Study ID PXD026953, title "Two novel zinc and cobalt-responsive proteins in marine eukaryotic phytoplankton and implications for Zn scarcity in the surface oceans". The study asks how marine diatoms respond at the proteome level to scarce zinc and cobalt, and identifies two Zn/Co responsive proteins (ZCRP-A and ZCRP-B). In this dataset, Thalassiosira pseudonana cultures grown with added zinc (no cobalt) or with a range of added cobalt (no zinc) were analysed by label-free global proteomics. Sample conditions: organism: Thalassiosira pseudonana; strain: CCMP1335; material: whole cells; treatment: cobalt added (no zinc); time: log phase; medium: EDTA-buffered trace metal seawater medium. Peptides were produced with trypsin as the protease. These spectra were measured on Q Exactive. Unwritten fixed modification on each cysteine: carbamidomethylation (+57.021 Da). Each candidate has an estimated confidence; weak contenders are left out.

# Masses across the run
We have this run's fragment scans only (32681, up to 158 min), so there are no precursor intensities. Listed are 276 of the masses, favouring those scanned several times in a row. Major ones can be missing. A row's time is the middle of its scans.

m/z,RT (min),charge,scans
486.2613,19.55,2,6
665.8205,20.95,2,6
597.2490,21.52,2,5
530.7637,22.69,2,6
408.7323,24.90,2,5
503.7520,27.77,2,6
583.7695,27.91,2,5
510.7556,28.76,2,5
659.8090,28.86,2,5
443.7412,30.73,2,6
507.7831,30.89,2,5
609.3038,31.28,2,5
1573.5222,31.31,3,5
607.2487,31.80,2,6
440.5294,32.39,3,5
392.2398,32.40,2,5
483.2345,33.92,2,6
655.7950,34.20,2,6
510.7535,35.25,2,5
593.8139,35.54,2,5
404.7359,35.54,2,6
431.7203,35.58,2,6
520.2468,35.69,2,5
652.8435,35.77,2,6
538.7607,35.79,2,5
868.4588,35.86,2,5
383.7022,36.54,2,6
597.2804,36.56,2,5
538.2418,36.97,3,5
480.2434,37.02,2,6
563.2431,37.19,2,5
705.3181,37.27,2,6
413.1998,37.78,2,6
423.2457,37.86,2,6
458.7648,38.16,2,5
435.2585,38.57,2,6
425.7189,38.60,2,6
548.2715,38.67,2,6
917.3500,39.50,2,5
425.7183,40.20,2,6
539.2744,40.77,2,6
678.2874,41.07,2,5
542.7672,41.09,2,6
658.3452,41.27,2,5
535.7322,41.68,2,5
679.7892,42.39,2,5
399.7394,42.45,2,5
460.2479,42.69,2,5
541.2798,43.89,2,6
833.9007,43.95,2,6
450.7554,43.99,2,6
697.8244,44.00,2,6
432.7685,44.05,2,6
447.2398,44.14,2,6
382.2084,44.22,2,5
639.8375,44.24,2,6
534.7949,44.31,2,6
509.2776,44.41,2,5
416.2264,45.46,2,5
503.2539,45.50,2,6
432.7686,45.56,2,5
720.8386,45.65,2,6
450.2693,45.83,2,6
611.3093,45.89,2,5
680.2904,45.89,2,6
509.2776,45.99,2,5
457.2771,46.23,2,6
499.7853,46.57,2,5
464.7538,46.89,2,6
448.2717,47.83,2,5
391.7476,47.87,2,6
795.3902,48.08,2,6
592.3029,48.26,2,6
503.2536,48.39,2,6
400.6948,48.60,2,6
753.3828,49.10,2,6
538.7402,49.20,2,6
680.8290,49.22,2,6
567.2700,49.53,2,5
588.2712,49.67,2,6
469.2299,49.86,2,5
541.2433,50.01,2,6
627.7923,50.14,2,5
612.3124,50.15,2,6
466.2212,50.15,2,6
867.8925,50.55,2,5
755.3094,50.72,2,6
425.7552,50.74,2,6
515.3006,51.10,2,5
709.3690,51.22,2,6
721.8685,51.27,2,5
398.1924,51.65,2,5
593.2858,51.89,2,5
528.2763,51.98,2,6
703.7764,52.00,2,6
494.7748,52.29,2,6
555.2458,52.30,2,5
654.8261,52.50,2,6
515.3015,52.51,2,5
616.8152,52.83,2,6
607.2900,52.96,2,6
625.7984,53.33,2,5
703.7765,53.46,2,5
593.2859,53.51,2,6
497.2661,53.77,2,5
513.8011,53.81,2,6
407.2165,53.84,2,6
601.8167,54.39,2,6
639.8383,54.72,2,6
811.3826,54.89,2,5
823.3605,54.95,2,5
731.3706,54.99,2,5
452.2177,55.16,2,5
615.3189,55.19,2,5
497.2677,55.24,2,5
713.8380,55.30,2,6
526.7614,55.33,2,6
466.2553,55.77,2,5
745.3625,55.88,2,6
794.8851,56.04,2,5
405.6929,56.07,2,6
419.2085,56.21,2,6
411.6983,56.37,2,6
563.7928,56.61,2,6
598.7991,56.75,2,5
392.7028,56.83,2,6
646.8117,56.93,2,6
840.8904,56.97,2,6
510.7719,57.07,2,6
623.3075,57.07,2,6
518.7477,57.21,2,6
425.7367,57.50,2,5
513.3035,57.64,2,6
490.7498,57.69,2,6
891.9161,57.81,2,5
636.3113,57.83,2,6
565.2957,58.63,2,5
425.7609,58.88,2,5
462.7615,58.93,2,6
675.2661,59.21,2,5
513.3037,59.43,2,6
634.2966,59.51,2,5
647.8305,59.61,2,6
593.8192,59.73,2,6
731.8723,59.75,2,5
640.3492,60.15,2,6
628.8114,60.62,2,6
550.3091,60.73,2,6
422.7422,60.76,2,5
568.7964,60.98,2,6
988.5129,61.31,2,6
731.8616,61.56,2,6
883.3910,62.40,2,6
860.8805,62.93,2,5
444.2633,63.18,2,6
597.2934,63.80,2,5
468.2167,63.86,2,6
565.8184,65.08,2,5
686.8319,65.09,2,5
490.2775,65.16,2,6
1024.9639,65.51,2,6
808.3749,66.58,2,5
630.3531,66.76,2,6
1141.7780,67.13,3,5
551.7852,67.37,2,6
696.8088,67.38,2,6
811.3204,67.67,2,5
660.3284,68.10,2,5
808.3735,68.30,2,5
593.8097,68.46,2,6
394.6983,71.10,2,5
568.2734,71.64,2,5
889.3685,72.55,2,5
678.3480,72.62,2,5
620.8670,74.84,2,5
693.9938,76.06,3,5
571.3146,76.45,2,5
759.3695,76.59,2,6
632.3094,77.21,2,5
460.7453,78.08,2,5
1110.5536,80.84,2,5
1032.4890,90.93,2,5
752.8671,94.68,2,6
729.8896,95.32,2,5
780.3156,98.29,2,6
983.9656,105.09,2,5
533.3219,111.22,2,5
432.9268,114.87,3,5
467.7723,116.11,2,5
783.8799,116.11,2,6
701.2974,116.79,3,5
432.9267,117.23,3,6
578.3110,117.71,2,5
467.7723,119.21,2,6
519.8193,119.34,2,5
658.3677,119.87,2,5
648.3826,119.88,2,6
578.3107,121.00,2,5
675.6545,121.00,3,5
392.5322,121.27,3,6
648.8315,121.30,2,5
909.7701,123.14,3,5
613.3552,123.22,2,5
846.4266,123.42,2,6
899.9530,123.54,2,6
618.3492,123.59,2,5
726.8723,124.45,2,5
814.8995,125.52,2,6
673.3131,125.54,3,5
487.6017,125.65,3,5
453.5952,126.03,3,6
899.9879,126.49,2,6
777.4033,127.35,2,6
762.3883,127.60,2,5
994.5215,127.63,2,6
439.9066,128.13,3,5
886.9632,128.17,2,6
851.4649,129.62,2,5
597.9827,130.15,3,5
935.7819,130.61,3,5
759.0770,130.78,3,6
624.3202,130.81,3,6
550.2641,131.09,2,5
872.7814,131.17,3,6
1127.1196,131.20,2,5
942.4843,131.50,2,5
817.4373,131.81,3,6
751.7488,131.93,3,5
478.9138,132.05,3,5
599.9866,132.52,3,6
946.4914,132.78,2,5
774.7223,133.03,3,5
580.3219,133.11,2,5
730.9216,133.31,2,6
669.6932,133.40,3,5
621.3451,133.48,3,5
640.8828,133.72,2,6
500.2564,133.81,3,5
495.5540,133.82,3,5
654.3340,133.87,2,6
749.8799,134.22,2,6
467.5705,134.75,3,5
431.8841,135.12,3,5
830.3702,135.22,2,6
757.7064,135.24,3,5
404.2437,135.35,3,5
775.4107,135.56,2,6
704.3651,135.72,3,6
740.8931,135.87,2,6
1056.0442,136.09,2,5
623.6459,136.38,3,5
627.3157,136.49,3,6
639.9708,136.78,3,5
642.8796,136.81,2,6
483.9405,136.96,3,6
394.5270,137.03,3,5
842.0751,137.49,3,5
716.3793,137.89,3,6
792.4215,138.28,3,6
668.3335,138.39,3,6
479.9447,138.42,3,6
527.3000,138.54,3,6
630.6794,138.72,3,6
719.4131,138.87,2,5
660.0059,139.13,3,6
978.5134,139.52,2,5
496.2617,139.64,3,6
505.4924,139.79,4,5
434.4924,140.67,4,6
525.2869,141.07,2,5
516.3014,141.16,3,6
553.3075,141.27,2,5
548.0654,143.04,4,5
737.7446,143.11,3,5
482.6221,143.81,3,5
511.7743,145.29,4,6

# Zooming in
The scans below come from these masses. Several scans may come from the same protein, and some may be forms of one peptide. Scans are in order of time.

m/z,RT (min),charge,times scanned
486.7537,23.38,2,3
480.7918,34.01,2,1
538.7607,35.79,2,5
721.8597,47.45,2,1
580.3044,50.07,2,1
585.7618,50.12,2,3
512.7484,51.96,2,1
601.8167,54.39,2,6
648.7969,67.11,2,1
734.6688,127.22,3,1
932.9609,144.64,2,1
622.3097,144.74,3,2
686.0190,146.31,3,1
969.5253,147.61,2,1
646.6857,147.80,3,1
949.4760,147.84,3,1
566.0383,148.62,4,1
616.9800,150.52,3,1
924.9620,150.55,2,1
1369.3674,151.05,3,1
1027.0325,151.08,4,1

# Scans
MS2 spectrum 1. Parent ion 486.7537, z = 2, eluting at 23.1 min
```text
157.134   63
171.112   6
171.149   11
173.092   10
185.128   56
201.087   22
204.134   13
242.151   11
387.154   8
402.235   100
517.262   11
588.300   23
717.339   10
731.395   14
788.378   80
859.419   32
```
Match: LAAEADPTGK - almost certain
Peak assignments: 402.24 = y4 | 788.38 = y8 | 157.13 = a2 | 185.13 = b2 | 859.42 = y9 | 588.30 = y6 | 201.09 = internal AE | 204.13 = y2 | 517.26 = y5 | 717.34 = y7 | 173.09 = internal AE-28 | 387.15 = internal AEAD

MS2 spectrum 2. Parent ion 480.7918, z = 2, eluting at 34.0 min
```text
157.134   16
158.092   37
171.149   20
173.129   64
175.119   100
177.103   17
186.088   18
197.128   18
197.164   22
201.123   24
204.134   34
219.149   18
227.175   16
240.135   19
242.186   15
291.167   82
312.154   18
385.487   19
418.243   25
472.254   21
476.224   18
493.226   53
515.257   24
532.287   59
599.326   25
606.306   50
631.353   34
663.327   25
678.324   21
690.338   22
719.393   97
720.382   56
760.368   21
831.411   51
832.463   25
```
Match: KLLISDSGK - highly likely
Peak assignments: 719.39 = y7 | 291.17 = y3 | 493.23 = y5 | 606.31 = y6 | 204.13 = y2 | 832.46 = y8 | 242.19 = b2

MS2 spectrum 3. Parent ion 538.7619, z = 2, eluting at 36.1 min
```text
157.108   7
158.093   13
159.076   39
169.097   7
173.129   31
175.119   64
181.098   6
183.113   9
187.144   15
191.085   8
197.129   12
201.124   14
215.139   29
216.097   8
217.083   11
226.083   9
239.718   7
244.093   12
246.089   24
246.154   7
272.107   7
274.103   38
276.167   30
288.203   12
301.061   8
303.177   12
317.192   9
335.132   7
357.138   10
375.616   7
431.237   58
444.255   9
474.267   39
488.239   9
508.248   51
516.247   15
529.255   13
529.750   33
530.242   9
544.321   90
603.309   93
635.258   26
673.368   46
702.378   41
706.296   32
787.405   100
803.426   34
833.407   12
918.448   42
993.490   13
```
Match: ASMNEINAAR - almost certain
Peak assignments: 787.41 = y7 | 544.32 = y5 | 175.12 = y1 | 431.24 = y4 | 673.37 = y6 | 918.45 = y8 | 159.08 = b2 | 246.09 = internal MN | 158.09 = y1-17 | 244.09 = internal NE | 317.19 = y3 | 226.08 = internal NE-18 | 216.10 = internal NE-28 | 246.15 = y2 | 157.11 = y1-18 | 272.11 = b3-18

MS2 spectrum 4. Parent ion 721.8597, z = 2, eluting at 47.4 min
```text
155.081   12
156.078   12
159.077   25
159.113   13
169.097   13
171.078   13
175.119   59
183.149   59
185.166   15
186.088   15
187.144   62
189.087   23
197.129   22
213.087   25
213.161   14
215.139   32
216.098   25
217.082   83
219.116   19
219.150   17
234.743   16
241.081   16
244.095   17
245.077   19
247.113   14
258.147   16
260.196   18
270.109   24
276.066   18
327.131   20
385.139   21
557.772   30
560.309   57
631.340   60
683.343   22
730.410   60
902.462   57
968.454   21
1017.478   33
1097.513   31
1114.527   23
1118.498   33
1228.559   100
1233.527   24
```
Match: ITGGPDGDVAGNELK - highly likely
Peak assignments: 1228.56 = y13 | 187.14 = a2 | 730.41 = y7 | 631.34 = y6 | 902.46 = y9 | 560.31 = y5 | 1017.48 = y10 | 215.14 = b2 | 1097.51 = y11-17 | 557.77 = y11^2 | 216.10 = internal TGG | 213.09 = internal PD | 159.08 = internal TG | 270.11 = internal GPD | 1114.53 = y11 | 197.13 = b2-18 | 327.13 = internal GGPD | 260.20 = y2 | 155.08 = internal GP

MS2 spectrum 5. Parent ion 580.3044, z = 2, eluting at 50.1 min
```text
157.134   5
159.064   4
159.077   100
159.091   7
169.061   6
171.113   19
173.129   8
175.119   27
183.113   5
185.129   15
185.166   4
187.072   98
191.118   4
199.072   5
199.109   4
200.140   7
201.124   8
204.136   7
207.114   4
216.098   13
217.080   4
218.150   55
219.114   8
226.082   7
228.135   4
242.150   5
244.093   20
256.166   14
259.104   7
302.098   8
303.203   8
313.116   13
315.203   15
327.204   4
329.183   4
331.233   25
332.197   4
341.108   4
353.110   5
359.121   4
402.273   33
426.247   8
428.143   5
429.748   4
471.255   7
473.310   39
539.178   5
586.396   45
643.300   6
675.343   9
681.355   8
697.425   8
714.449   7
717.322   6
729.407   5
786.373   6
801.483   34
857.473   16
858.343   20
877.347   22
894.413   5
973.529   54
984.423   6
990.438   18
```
Match: GEGDSQLAAIAK - almost certain
Peak assignments: 159.08 = a2 | 187.07 = b2 | 218.15 = y2 | 973.53 = y10 | 586.40 = y6 | 473.31 = y5 | 801.48 = y8 | 402.27 = y4 | 331.23 = y3 | 244.09 = b3 | 185.13 = internal LA | 256.17 = internal LAA | 216.10 = a3 | 302.10 = internal EGD | 697.43 = y7-17 | 201.12 = y2-17 | 714.45 = y7 | 200.14 = y2-18 | 226.08 = b3-18 | 169.06 = b2-18 | 157.13 = internal LA-28 | 428.14 = b5-18 | 242.15 = internal QL | 329.18 = internal SQL | 359.12 = b4 | 341.11 = b4-18 | 327.20 = internal AAIA

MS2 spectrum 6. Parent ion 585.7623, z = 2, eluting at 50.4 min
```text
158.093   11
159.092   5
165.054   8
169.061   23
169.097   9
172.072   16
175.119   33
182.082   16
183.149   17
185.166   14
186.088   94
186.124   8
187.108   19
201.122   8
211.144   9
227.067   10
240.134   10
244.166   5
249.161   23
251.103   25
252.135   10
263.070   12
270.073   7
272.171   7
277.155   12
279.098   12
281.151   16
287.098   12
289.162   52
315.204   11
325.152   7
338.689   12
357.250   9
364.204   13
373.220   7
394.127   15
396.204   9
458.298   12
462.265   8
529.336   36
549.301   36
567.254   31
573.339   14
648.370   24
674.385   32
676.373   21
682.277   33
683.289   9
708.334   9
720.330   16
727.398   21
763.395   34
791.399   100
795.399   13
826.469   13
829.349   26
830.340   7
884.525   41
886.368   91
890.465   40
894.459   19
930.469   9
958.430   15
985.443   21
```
Match: ANVGFDYDNR - almost certain
Peak assignments: 186.09 = b2 | 886.37 = y7 | 289.16 = y2 | 682.28 = y5 | 175.12 = y1 | 567.25 = y4 | 829.35 = y6 | 169.06 = b2-17 | 985.44 = y8 | 394.13 = internal DYD | 158.09 = a2 | 325.15 = b4-17
Likely co-fragmented peptide: NGDPITTSPIR (2+), giving 172.07 = b2 | 287.10 = b3 | 573.34 = y5 | 674.39 = y6 | 884.53 = y8

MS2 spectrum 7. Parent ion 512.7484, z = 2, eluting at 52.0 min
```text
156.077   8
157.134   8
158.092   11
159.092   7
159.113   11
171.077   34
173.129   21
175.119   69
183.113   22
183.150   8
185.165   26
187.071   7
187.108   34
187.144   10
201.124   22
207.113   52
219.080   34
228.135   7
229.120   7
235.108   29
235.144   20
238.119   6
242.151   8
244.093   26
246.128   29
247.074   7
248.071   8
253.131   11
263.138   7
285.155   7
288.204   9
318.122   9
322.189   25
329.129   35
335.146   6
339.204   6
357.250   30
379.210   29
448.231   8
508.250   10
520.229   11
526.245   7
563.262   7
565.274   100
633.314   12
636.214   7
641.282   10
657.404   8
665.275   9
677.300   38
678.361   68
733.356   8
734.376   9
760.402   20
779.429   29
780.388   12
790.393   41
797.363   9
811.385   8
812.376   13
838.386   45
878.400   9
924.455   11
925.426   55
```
Match: VSCLGEGFR - almost certain
Peak assignments: 565.27 = y5 | 175.12 = y1 | 678.36 = y6 | 925.43 = y8 | 838.39 = y7 | 329.13 = b3-18 | 187.11 = b2 | 379.21 = y3 | 244.09 = internal GEG | 322.19 = y2 | 159.11 = a2 | 158.09 = y1-17 | 508.25 = y4

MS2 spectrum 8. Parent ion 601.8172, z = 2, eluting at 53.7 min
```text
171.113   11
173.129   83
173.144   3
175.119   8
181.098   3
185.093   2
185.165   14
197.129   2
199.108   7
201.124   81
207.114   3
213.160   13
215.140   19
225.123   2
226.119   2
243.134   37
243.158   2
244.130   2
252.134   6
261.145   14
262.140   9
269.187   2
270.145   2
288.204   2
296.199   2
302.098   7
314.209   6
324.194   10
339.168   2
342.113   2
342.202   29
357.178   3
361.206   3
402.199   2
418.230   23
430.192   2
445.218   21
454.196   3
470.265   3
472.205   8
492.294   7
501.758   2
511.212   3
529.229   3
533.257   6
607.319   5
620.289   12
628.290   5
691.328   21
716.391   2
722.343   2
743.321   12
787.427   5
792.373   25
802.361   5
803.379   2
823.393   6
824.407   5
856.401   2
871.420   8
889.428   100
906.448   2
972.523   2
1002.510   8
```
Match: SIIPTASDGVDK - almost certain
Peak assignments: 889.43 = y9 | 173.13 = a2 | 201.12 = b2 | 792.37 = y8 | 418.23 = y4 | 691.33 = y7 | 445.22 = y9^2 | 620.29 = y6 | 171.11 = internal PT-28 | 262.14 = y2 | 472.21 = internal PTASD | 871.42 = y9-18 | 1002.51 = y10 | 199.11 = internal PT | 314.21 = b3 | 533.26 = y5 | 252.13 = internal PTA-18 | 181.10 = internal PT-18 | 357.18 = internal PTAS | 529.23 = internal PTASDG | 361.21 = y3 | 244.13 = y2-18 | 270.15 = internal PTA | 296.20 = b3-18 | 501.76 = y10^2

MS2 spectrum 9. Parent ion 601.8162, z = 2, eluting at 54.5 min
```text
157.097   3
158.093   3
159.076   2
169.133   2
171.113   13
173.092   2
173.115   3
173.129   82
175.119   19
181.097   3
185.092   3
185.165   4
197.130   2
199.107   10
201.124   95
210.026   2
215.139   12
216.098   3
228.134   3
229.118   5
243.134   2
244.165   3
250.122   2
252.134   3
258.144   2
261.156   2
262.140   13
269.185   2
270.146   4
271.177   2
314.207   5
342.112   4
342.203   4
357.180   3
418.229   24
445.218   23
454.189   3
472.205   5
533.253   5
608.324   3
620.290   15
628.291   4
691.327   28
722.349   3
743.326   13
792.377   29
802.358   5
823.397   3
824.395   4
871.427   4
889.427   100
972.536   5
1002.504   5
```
The same precursor as scan 8. Recurring here: that scan's y4, y5, y6, y7, y8, y9, y9^2 and y10.
Match: SIIPTASDGVDK - almost certain
Peak assignments: 889.43 = y9 | 201.12 = b2 | 173.13 = a2 | 792.38 = y8 | 691.33 = y7 | 418.23 = y4 | 445.22 = y9^2 | 620.29 = y6 | 171.11 = internal PT-28 | 262.14 = y2 | 199.11 = internal PT | 314.21 = b3 | 472.21 = internal PTASD | 1002.50 = y10 | 533.25 = y5 | 270.15 = internal PTA | 252.13 = internal PTA-18 | 181.10 = internal PT-18 | 357.18 = internal PTAS | 157.10 = internal GV | 173.09 = internal TA | 159.08 = internal AS

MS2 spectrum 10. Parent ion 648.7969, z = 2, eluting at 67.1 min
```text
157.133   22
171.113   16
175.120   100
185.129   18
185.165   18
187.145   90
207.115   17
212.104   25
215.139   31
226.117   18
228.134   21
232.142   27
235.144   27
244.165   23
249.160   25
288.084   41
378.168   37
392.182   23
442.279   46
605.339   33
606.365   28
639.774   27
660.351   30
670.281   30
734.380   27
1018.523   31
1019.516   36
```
Match: DGDFQEYPLGR - almost certain
Peak assignments: 175.12 = y1 | 442.28 = y4 | 288.08 = b3 | 605.34 = y5 | 734.38 = y6 | 232.14 = y2

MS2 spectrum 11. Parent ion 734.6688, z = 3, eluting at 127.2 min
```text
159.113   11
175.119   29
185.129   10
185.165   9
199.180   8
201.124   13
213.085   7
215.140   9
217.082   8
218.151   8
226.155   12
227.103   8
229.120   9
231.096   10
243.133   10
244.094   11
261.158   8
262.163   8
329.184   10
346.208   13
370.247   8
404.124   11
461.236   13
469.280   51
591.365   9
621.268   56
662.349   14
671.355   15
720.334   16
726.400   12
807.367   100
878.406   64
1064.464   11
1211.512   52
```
Match: KPFFGCDETELASVCDQAK - almost certain
Peak assignments: 807.37 = y7 | 878.41 = y8 | 621.27 = y5 | 1211.51 = b10 | 720.33 = y6 | 201.12 = y2-17 | 461.24 = y4 | 346.21 = y3 | 226.16 = b2 | 244.09 = internal DQ | 1064.46 = b9-18 | 404.12 = internal CDQ | 329.18 = y3-17 | 231.10 = internal ET | 185.13 = internal LA | 243.13 = internal EL | 215.14 = internal EL-28 | 218.15 = y2

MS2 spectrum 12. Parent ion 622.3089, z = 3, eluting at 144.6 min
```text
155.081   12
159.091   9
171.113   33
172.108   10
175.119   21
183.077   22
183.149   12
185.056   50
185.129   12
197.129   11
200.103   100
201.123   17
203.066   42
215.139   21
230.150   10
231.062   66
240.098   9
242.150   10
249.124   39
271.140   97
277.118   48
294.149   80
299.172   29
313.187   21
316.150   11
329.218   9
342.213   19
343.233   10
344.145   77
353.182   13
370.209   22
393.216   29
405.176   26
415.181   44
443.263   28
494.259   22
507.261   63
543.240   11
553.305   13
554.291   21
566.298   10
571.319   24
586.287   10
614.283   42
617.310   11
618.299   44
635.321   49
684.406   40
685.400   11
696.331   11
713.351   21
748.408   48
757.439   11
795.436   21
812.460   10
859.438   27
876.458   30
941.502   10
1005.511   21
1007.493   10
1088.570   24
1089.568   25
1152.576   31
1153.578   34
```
Match: DDIAQAVFEQLQNVM(ox)K - almost certain
Peak assignments: 200.10 = internal AQ | 271.14 = internal AQA | 294.15 = y2 | 344.15 = b3 | 231.06 = b2 | 507.26 = y4 | 635.32 = y5 | 277.12 = y2-17 | 748.41 = y6 | 415.18 = b4 | 618.30 = y5-17 | 614.28 = b6 | 203.07 = a2 | 684.41 = y6-64 | 1153.58 = y9 isotope | 171.11 = internal AV | 1152.58 = y9 | 876.46 = y7 | 393.22 = y3 | 299.17 = internal QAV | 443.26 = y4-64 | 859.44 = y7-17 | 405.18 = internal FEQ | 1089.57 = y9-64 isotope | 571.32 = y5-64 | 1088.57 = y9-64 | 370.21 = internal QLQ | 494.26 = y8-18^2 | 713.35 = b7 | 1005.51 = y8 | 313.19 = internal IAQ | 185.13 = internal IA | 543.24 = b5 | 696.33 = b7-17 | 316.15 = a3 | 617.31 = y10-18^2 | 812.46 = y7-64 | 242.15 = internal QL | 230.15 = y2-64 | 172.11 = internal AQ-28 | 941.50 = y8-64 | 586.29 = a6 | 329.22 = y3-64

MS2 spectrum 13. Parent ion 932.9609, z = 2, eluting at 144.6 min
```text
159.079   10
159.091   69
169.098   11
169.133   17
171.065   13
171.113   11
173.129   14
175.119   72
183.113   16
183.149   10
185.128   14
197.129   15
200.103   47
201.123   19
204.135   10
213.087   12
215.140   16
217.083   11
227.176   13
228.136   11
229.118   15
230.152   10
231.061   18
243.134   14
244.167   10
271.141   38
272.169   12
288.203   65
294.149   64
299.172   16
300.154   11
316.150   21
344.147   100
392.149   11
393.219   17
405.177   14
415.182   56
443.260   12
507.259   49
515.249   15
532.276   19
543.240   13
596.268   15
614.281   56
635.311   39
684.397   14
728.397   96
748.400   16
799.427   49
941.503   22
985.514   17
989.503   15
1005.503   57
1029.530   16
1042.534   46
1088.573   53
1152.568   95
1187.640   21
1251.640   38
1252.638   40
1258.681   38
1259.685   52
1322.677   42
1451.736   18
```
The same neutral mass as scan 12, at another charge and at about the same time. The peaks in common include scan 12's b6, y2, y3, y4, y5, y6, y8 and y9.
Match: DDIAQAVFEQLQNVM(ox)K - almost certain
Peak assignments: 344.15 = b3 | 1152.57 = y9 | 294.15 = y2 | 1005.50 = y8 | 415.18 = b4 | 614.28 = b6 | 1088.57 = y9-64 | 1259.69 = y11-64 isotope | 507.26 = y4 | 1322.68 = y11 | 1252.64 = y10 isotope | 635.31 = y5 | 1251.64 = y10 | 1258.68 = y11-64 | 271.14 = internal AQA | 941.50 = y8-64 | 316.15 = a3 | 1187.64 = y10-64 | 231.06 = b2 | 393.22 = y3 | 299.17 = internal QAV | 748.40 = y6 | 515.25 = a5 | 596.27 = b6-18 | 405.18 = internal FEQ | 543.24 = b5 | 443.26 = y4-64 | 300.15 = internal DIA | 230.15 = y2-64

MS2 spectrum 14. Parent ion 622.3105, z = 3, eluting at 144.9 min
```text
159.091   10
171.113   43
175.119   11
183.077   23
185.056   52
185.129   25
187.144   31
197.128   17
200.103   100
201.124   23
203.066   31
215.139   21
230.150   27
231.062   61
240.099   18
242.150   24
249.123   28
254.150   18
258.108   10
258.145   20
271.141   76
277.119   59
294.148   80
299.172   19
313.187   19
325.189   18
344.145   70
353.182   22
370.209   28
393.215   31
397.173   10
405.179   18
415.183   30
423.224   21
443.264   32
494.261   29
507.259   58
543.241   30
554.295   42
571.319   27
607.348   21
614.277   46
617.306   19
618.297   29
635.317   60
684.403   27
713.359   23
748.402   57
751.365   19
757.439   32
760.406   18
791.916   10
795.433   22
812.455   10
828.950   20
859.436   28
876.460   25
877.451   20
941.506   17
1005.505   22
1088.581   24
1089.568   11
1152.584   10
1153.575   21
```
Same neutral mass as scan 13, at another charge and at about the same time. The peaks in common include scan 13's b5, b6, y2, y3, y4, y5, y6 and y8.
Match: DDIAQAVFEQLQNVM(ox)K - almost certain
Peak assignments: 294.15 = y2 | 271.14 = internal AQA | 344.15 = b3 | 231.06 = b2 | 635.32 = y5 | 277.12 = y2-17 | 507.26 = y4 | 748.40 = y6 | 614.28 = b6 | 443.26 = y4-64 | 393.22 = y3 | 203.07 = a2 | 543.24 = b5 | 415.18 = b4 | 618.30 = y5-17 | 370.21 = internal QLQ | 859.44 = y7-17 | 571.32 = y5-64 | 230.15 = y2-64 | 684.40 = y6-64 | 876.46 = y7 | 1005.51 = y8 | 313.19 = internal IAQ | 299.17 = internal QAV | 405.18 = internal FEQ | 941.51 = y8-64 | 397.17 = b4-18

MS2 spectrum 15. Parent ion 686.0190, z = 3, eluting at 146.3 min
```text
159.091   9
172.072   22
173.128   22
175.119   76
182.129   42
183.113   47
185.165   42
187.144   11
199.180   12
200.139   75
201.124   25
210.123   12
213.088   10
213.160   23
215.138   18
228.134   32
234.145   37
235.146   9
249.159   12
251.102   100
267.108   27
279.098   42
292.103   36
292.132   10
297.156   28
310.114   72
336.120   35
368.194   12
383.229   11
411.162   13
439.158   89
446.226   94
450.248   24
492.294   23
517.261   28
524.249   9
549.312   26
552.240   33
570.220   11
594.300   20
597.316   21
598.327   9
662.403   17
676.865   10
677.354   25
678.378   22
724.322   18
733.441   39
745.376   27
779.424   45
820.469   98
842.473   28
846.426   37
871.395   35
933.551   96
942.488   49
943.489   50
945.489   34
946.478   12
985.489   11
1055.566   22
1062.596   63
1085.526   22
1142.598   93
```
Match: DYGYAIVNTLVTDLAPDSK picked at isotope +1 - highly likely
Peak assignments: 251.10 = a2 | 446.23 = y4 | 1142.60 = y11-17 | 279.10 = b2 | 234.15 = y2 | 846.43 = y8 | 336.12 = b3 | 945.49 = y9 | 517.26 = y5 | 745.38 = y7 | 570.22 = b5 | 292.13 = internal GYA

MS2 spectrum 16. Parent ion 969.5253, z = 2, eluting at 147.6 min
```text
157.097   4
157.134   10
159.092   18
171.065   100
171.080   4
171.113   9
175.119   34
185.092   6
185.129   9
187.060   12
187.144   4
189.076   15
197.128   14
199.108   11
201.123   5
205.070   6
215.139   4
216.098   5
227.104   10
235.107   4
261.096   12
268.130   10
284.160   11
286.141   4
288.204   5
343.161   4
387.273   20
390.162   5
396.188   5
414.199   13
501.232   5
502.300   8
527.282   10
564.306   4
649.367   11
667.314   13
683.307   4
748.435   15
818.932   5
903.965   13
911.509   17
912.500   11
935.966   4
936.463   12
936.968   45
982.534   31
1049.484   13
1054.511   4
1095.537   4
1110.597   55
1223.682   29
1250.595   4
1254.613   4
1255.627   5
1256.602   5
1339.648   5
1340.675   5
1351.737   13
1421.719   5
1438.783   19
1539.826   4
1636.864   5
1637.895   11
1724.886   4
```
Match: LTSPTSQIQAYVFDVIR - almost certain
Peak assignments: 1110.60 = y9 | 175.12 = y1 | 982.53 = y8 | 1223.68 = y10 | 387.27 = y3 | 1438.78 = y12 | 911.51 = y7 | 748.44 = y6 | 197.13 = b2-18 | 414.20 = internal PTSQ | 903.97 = y16-18^2 | 1351.74 = y11 | 649.37 = y5 | 284.16 = b3-18 | 199.11 = internal PT | 268.13 = internal TSP-18 | 527.28 = internal PTSQI | 171.11 = internal PT-28 | 502.30 = y4 | 185.09 = internal SP | 818.93 = y14^2 | 216.10 = internal SQ | 1636.86 = y14 | 288.20 = y2 | 235.11 = internal AY | 215.14 = b2 | 286.14 = internal TSP | 1539.83 = y13 | 187.14 = a2 | 157.10 = internal SP-28

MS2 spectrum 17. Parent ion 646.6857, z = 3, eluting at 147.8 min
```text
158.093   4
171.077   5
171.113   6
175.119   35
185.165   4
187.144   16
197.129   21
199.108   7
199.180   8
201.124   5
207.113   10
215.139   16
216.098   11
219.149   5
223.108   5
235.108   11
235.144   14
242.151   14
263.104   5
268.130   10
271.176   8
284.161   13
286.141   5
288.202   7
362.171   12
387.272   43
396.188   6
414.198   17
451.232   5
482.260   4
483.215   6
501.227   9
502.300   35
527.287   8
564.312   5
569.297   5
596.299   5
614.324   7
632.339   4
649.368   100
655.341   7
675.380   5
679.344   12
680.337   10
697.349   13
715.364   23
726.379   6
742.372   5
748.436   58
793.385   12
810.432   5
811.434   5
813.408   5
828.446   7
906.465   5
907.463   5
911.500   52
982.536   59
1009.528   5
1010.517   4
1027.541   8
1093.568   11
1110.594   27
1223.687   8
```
Same neutral mass as scan 16, in a different charge state and at about the same time. Recurring here: that scan's y3, y4, y5, y6, y7, y8, y9 and y10.
Match: LTSPTSQIQAYVFDVIR - almost certain
Peak assignments: 649.37 = y5 | 982.54 = y8 | 748.44 = y6 | 911.50 = y7 | 387.27 = y3 | 175.12 = y1 | 502.30 = y4 | 1110.59 = y9 | 715.36 = b7 | 197.13 = b2-18 | 414.20 = internal PTSQ | 215.14 = b2 | 187.14 = a2 | 242.15 = internal QI | 284.16 = b3-18 | 697.35 = b7-18 | 362.17 = internal VFD | 235.11 = internal AY | 1093.57 = y9-17 | 216.10 = internal SQ | 207.11 = internal AY-28 | 268.13 = internal TSP-18 | 527.29 = internal PTSQI | 1027.54 = b10 | 1223.69 = y10 | 271.18 = y2-17 | 199.11 = internal PT | 828.45 = b8 | 655.34 = internal PTSQIQ | 288.20 = y2 | 171.11 = internal PT-28 | 1009.53 = b10-18 | 286.14 = internal TSP | 810.43 = b8-18 | 569.30 = b6-18 | 263.10 = internal FD | 632.34 = y5-17 | 158.09 = y1-17 | 482.26 = b5-18 | 1010.52 = b10-17
Likely co-fragmented peptide: KGM(ox)SIM(ox)NSFINDIFER (3+), giving 451.23 = y3 | 564.31 = y4 | 679.34 = y5 | 793.39 = y6 | 906.47 = y7

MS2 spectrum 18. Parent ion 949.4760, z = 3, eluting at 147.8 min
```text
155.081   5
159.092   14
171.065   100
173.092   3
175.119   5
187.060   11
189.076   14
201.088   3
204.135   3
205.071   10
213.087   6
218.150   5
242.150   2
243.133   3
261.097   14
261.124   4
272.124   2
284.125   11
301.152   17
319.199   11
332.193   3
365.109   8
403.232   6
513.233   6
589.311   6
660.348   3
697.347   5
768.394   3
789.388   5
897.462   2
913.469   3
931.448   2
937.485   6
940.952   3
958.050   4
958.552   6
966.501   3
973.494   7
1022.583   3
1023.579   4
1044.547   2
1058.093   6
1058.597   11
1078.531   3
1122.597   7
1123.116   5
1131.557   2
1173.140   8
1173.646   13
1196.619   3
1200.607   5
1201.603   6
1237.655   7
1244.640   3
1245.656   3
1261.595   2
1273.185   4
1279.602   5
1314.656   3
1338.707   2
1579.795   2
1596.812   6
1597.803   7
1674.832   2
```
Match: SAM(ox)LESVGLDEAVVNAEAAALEAWAQGK - highly likely
Peak assignments: 159.09 = imm W | 589.31 = y5 | 403.23 = y4 | 789.39 = y7 | 204.14 = y2 | 332.19 = y3 | 1244.64 = y12 | 660.35 = y6 | 1044.55 = y10

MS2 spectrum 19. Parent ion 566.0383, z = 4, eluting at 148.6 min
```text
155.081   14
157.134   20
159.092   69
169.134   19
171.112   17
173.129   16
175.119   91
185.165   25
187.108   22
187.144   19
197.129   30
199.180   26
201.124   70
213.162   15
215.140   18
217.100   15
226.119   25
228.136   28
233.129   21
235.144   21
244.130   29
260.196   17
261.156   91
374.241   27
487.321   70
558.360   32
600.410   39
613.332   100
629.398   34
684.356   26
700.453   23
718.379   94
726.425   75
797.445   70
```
Match: unknown

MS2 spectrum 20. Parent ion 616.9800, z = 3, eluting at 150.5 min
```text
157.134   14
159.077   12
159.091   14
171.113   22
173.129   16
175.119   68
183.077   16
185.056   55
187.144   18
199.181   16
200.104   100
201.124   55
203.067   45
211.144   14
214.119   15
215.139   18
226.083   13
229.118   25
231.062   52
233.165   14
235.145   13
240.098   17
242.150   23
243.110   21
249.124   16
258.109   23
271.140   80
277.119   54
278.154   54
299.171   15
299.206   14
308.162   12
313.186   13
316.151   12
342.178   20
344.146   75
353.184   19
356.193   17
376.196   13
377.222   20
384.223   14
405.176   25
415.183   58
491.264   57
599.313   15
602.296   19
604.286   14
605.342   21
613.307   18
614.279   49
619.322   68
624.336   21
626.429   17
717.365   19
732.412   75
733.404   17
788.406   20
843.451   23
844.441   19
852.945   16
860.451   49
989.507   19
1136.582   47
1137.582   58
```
Compared with scan 12, the neutral mass is about 15.99 Da lighter. Recurring here: scan 12's b2, b3, b4 and b6. Shifted by that mass: scan 12's y2 to 278.15, y3 to 377.22, y4 to 491.26, y5 to 619.32, y6 to 732.41.
Match: DDIAQAVFEQLQNVMK - almost certain
Peak assignments: 271.14 = internal AQA | 732.41 = y6 | 344.15 = b3 | 619.32 = y5 | 1137.58 = y9 isotope | 415.18 = b4 | 491.26 = y4 | 278.15 = y2 | 231.06 = b2 | 614.28 = b6 | 1136.58 = y9 | 203.07 = a2 | 405.18 = internal FEQ | 843.45 = y7-17 | 342.18 = internal QNV | 377.22 = y3 | 989.51 = y8 | 602.30 = y5-17 | 356.19 = internal LQN | 299.17 = internal QAV | 384.22 = internal IAQA | 313.19 = internal IAQ | 316.15 = a3

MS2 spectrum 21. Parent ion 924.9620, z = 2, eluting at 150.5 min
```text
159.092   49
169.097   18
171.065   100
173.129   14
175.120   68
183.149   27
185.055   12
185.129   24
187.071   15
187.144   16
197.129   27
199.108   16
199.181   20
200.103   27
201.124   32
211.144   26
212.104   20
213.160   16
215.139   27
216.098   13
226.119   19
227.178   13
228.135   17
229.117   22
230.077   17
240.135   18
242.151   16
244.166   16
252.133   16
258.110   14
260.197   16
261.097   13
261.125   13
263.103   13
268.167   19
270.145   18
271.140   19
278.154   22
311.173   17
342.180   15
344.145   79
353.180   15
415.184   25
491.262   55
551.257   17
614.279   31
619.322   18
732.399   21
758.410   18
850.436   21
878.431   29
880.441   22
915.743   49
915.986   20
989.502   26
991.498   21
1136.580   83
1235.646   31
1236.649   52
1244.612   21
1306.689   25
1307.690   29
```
Same neutral mass as scan 20, at another charge and at about the same time. Shared peaks include that scan's b4, b6, y2, y4, y5, y6, y8 and y9.
Match: DDIAQAVFEQLQNVMK - almost certain
Peak assignments: 1136.58 = y9 | 344.15 = b3 | 491.26 = y4 | 1235.65 = y10 | 614.28 = b6 | 1307.69 = y11 isotope | 989.50 = y8 | 1306.69 = y11 | 415.18 = b4 | 278.15 = y2 | 732.40 = y6 | 271.14 = internal AQA | 619.32 = y5 | 342.18 = internal QNV | 261.13 = y2-17

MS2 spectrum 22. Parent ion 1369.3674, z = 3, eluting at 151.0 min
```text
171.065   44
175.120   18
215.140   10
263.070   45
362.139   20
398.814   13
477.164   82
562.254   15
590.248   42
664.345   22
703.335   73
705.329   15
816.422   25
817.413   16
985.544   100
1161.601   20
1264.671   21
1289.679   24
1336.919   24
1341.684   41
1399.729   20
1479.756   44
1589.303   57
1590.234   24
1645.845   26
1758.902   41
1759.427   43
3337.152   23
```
Match: DVM(ox)DILLLSQ(deam)YFDTLSTVGANSLILEHDPSTVANLQR - more likely than not / DVM(ox)DILLLSQYFDTLSTVGANSLILEHDPSTVANLQR picked at isotope +1 - less likely
Either deamidation, or the instrument picked a heavier isotope.
Peak assignments (first sequence): 985.54 = y9 | 477.16 = b4 | 703.34 = b6 | 1589.30 = y29^2 | 263.07 = internal M(ox)D | 1479.76 = y13 | 590.25 = b5 | 1758.90 = y32^2 | 1645.85 = y30^2 | 816.42 = b7 | 362.14 = b3 | 1161.60 = y22^2 | 1399.73 = y26^2 | 175.12 = y1 | 562.25 = a5 | 215.14 = internal TL

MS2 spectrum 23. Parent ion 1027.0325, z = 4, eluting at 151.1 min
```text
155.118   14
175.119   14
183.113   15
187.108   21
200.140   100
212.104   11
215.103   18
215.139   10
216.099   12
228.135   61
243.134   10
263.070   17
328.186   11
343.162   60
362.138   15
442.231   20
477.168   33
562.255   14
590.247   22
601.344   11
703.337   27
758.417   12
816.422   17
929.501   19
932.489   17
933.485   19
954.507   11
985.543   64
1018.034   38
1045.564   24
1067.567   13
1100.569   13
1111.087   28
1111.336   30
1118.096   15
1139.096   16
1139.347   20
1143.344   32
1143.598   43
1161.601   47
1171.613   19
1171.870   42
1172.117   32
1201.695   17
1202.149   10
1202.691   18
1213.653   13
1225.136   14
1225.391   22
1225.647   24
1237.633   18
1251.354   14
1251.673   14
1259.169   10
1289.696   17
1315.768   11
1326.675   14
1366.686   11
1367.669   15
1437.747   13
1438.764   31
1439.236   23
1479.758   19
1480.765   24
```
Match: DVM(ox)DILLLSQYFDTLSTVGANSLILEHDPSTVANLQR - highly likely
Peak assignments: 985.54 = y9 | 228.14 = internal VGA | 1161.60 = y22^2 | 1018.03 = y19^2 | 477.17 = b4 | 703.34 = b6 | 1480.77 = y13 isotope | 590.25 = b5 | 187.11 = a2 | 1479.76 = y13 | 933.49 = y26^3 | 929.50 = b8 | 1237.63 = y11 | 215.10 = b2 | 816.42 = b7 | 362.14 = b3 | 1118.10 = y21^2 | 562.26 = a5 | 175.12 = y1 | 1100.57 = y10 | 1067.57 = y20^2 | 1366.69 = y12 | 601.34 = y5

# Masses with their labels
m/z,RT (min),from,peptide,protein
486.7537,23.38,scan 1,LAAEADPTGK,Glutathione s-transferase (B8LCI6)
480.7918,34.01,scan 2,KLLISDSGK,Glutathione s-transferase (B8LCI6)
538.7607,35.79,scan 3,ASMNEINAAR,Band 7 domain-containing protein (B8C1Y2)
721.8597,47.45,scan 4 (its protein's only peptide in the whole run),ITGGPDGDVAGNELK,Glutamate dehydrogenase (B8BVC6) (rests on one peptide)
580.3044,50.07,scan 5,GEGDSQLAAIAK,Uncharacterized protein (B8BTT8)
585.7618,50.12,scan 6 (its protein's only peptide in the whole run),ANVGFDYDNR,Uncharacterized protein (B8C7T0) (rests on one peptide)
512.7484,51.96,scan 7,VSCLGEGFR,Uncharacterized protein (B8BYK1)
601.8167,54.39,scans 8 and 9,SIIPTASDGVDK,Uncharacterized protein (B8BYK1)
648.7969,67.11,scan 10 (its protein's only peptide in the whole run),DGDFQEYPLGR,Thioredoxin domain-containing protein (B8BZ99) (rests on one peptide)
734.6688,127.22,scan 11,KPFFGCDETELASVCDQAK,Uncharacterized protein (B8BYK1)
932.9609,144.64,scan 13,DDIAQAVFEQLQNVM(ox)K,Band 7 domain-containing protein (B8C1Y2)
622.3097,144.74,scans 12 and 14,DDIAQAVFEQLQNVM(ox)K,Band 7 domain-containing protein (B8C1Y2)
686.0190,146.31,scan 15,DYGYAIVNTLVTDLAPDSK picked at isotope +1,Band 7 domain-containing protein (B8C1Y2)
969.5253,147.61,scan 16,LTSPTSQIQAYVFDVIR,Band 7 domain-containing protein (B8C1Y2)
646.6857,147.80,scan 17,LTSPTSQIQAYVFDVIR,Band 7 domain-containing protein (B8C1Y2)
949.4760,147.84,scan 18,SAM(ox)LESVGLDEAVVNAEAAALEAWAQGK,Uncharacterized protein (B8BTT8)
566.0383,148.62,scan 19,unknown,-
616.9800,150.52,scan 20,DDIAQAVFEQLQNVMK,Band 7 domain-containing protein (B8C1Y2)
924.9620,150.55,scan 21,DDIAQAVFEQLQNVMK,Band 7 domain-containing protein (B8C1Y2)
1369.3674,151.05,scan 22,DVM(ox)DILLLSQ(deam)YFDTLSTVGANSLILEHDPSTVANLQR (uncertain),Band 7 domain-containing protein (B8C1Y2)
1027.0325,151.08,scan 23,DVM(ox)DILLLSQYFDTLSTVGANSLILEHDPSTVANLQR,Band 7 domain-containing protein (B8C1Y2)

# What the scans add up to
- Scans 1 and 2: 2 peptides of Glutathione s-transferase (THAPSDRAFT_269866, B8LCI6, Thalassiosira pseudonana). These scans cover residues 8-16 and 84-93 of its 238 residues.
- Scans 3, 12, 13, 14, 15, 16, 17, 20, 21, 22 and 23: 5 peptides of Band 7 domain-containing protein (THAPSDRAFT_40630, B8C1Y2, Thalassiosira pseudonana). These scans cover residues 98-114, 130-164, 167-176 and 240-276 of its 293 residues.
- Scans 5 and 18: 2 peptides of Uncharacterized protein (THAPSDRAFT_261275, B8BTT8, Thalassiosira pseudonana). These scans cover residues 74-101 and 112-123 of its 212 residues.
- Scans 7, 8, 9 and 11: 3 peptides of Uncharacterized protein (THAPSDRAFT_21887, B8BYK1, Thalassiosira pseudonana). These scans cover residues 156-164 and 187-217 of its 269 residues.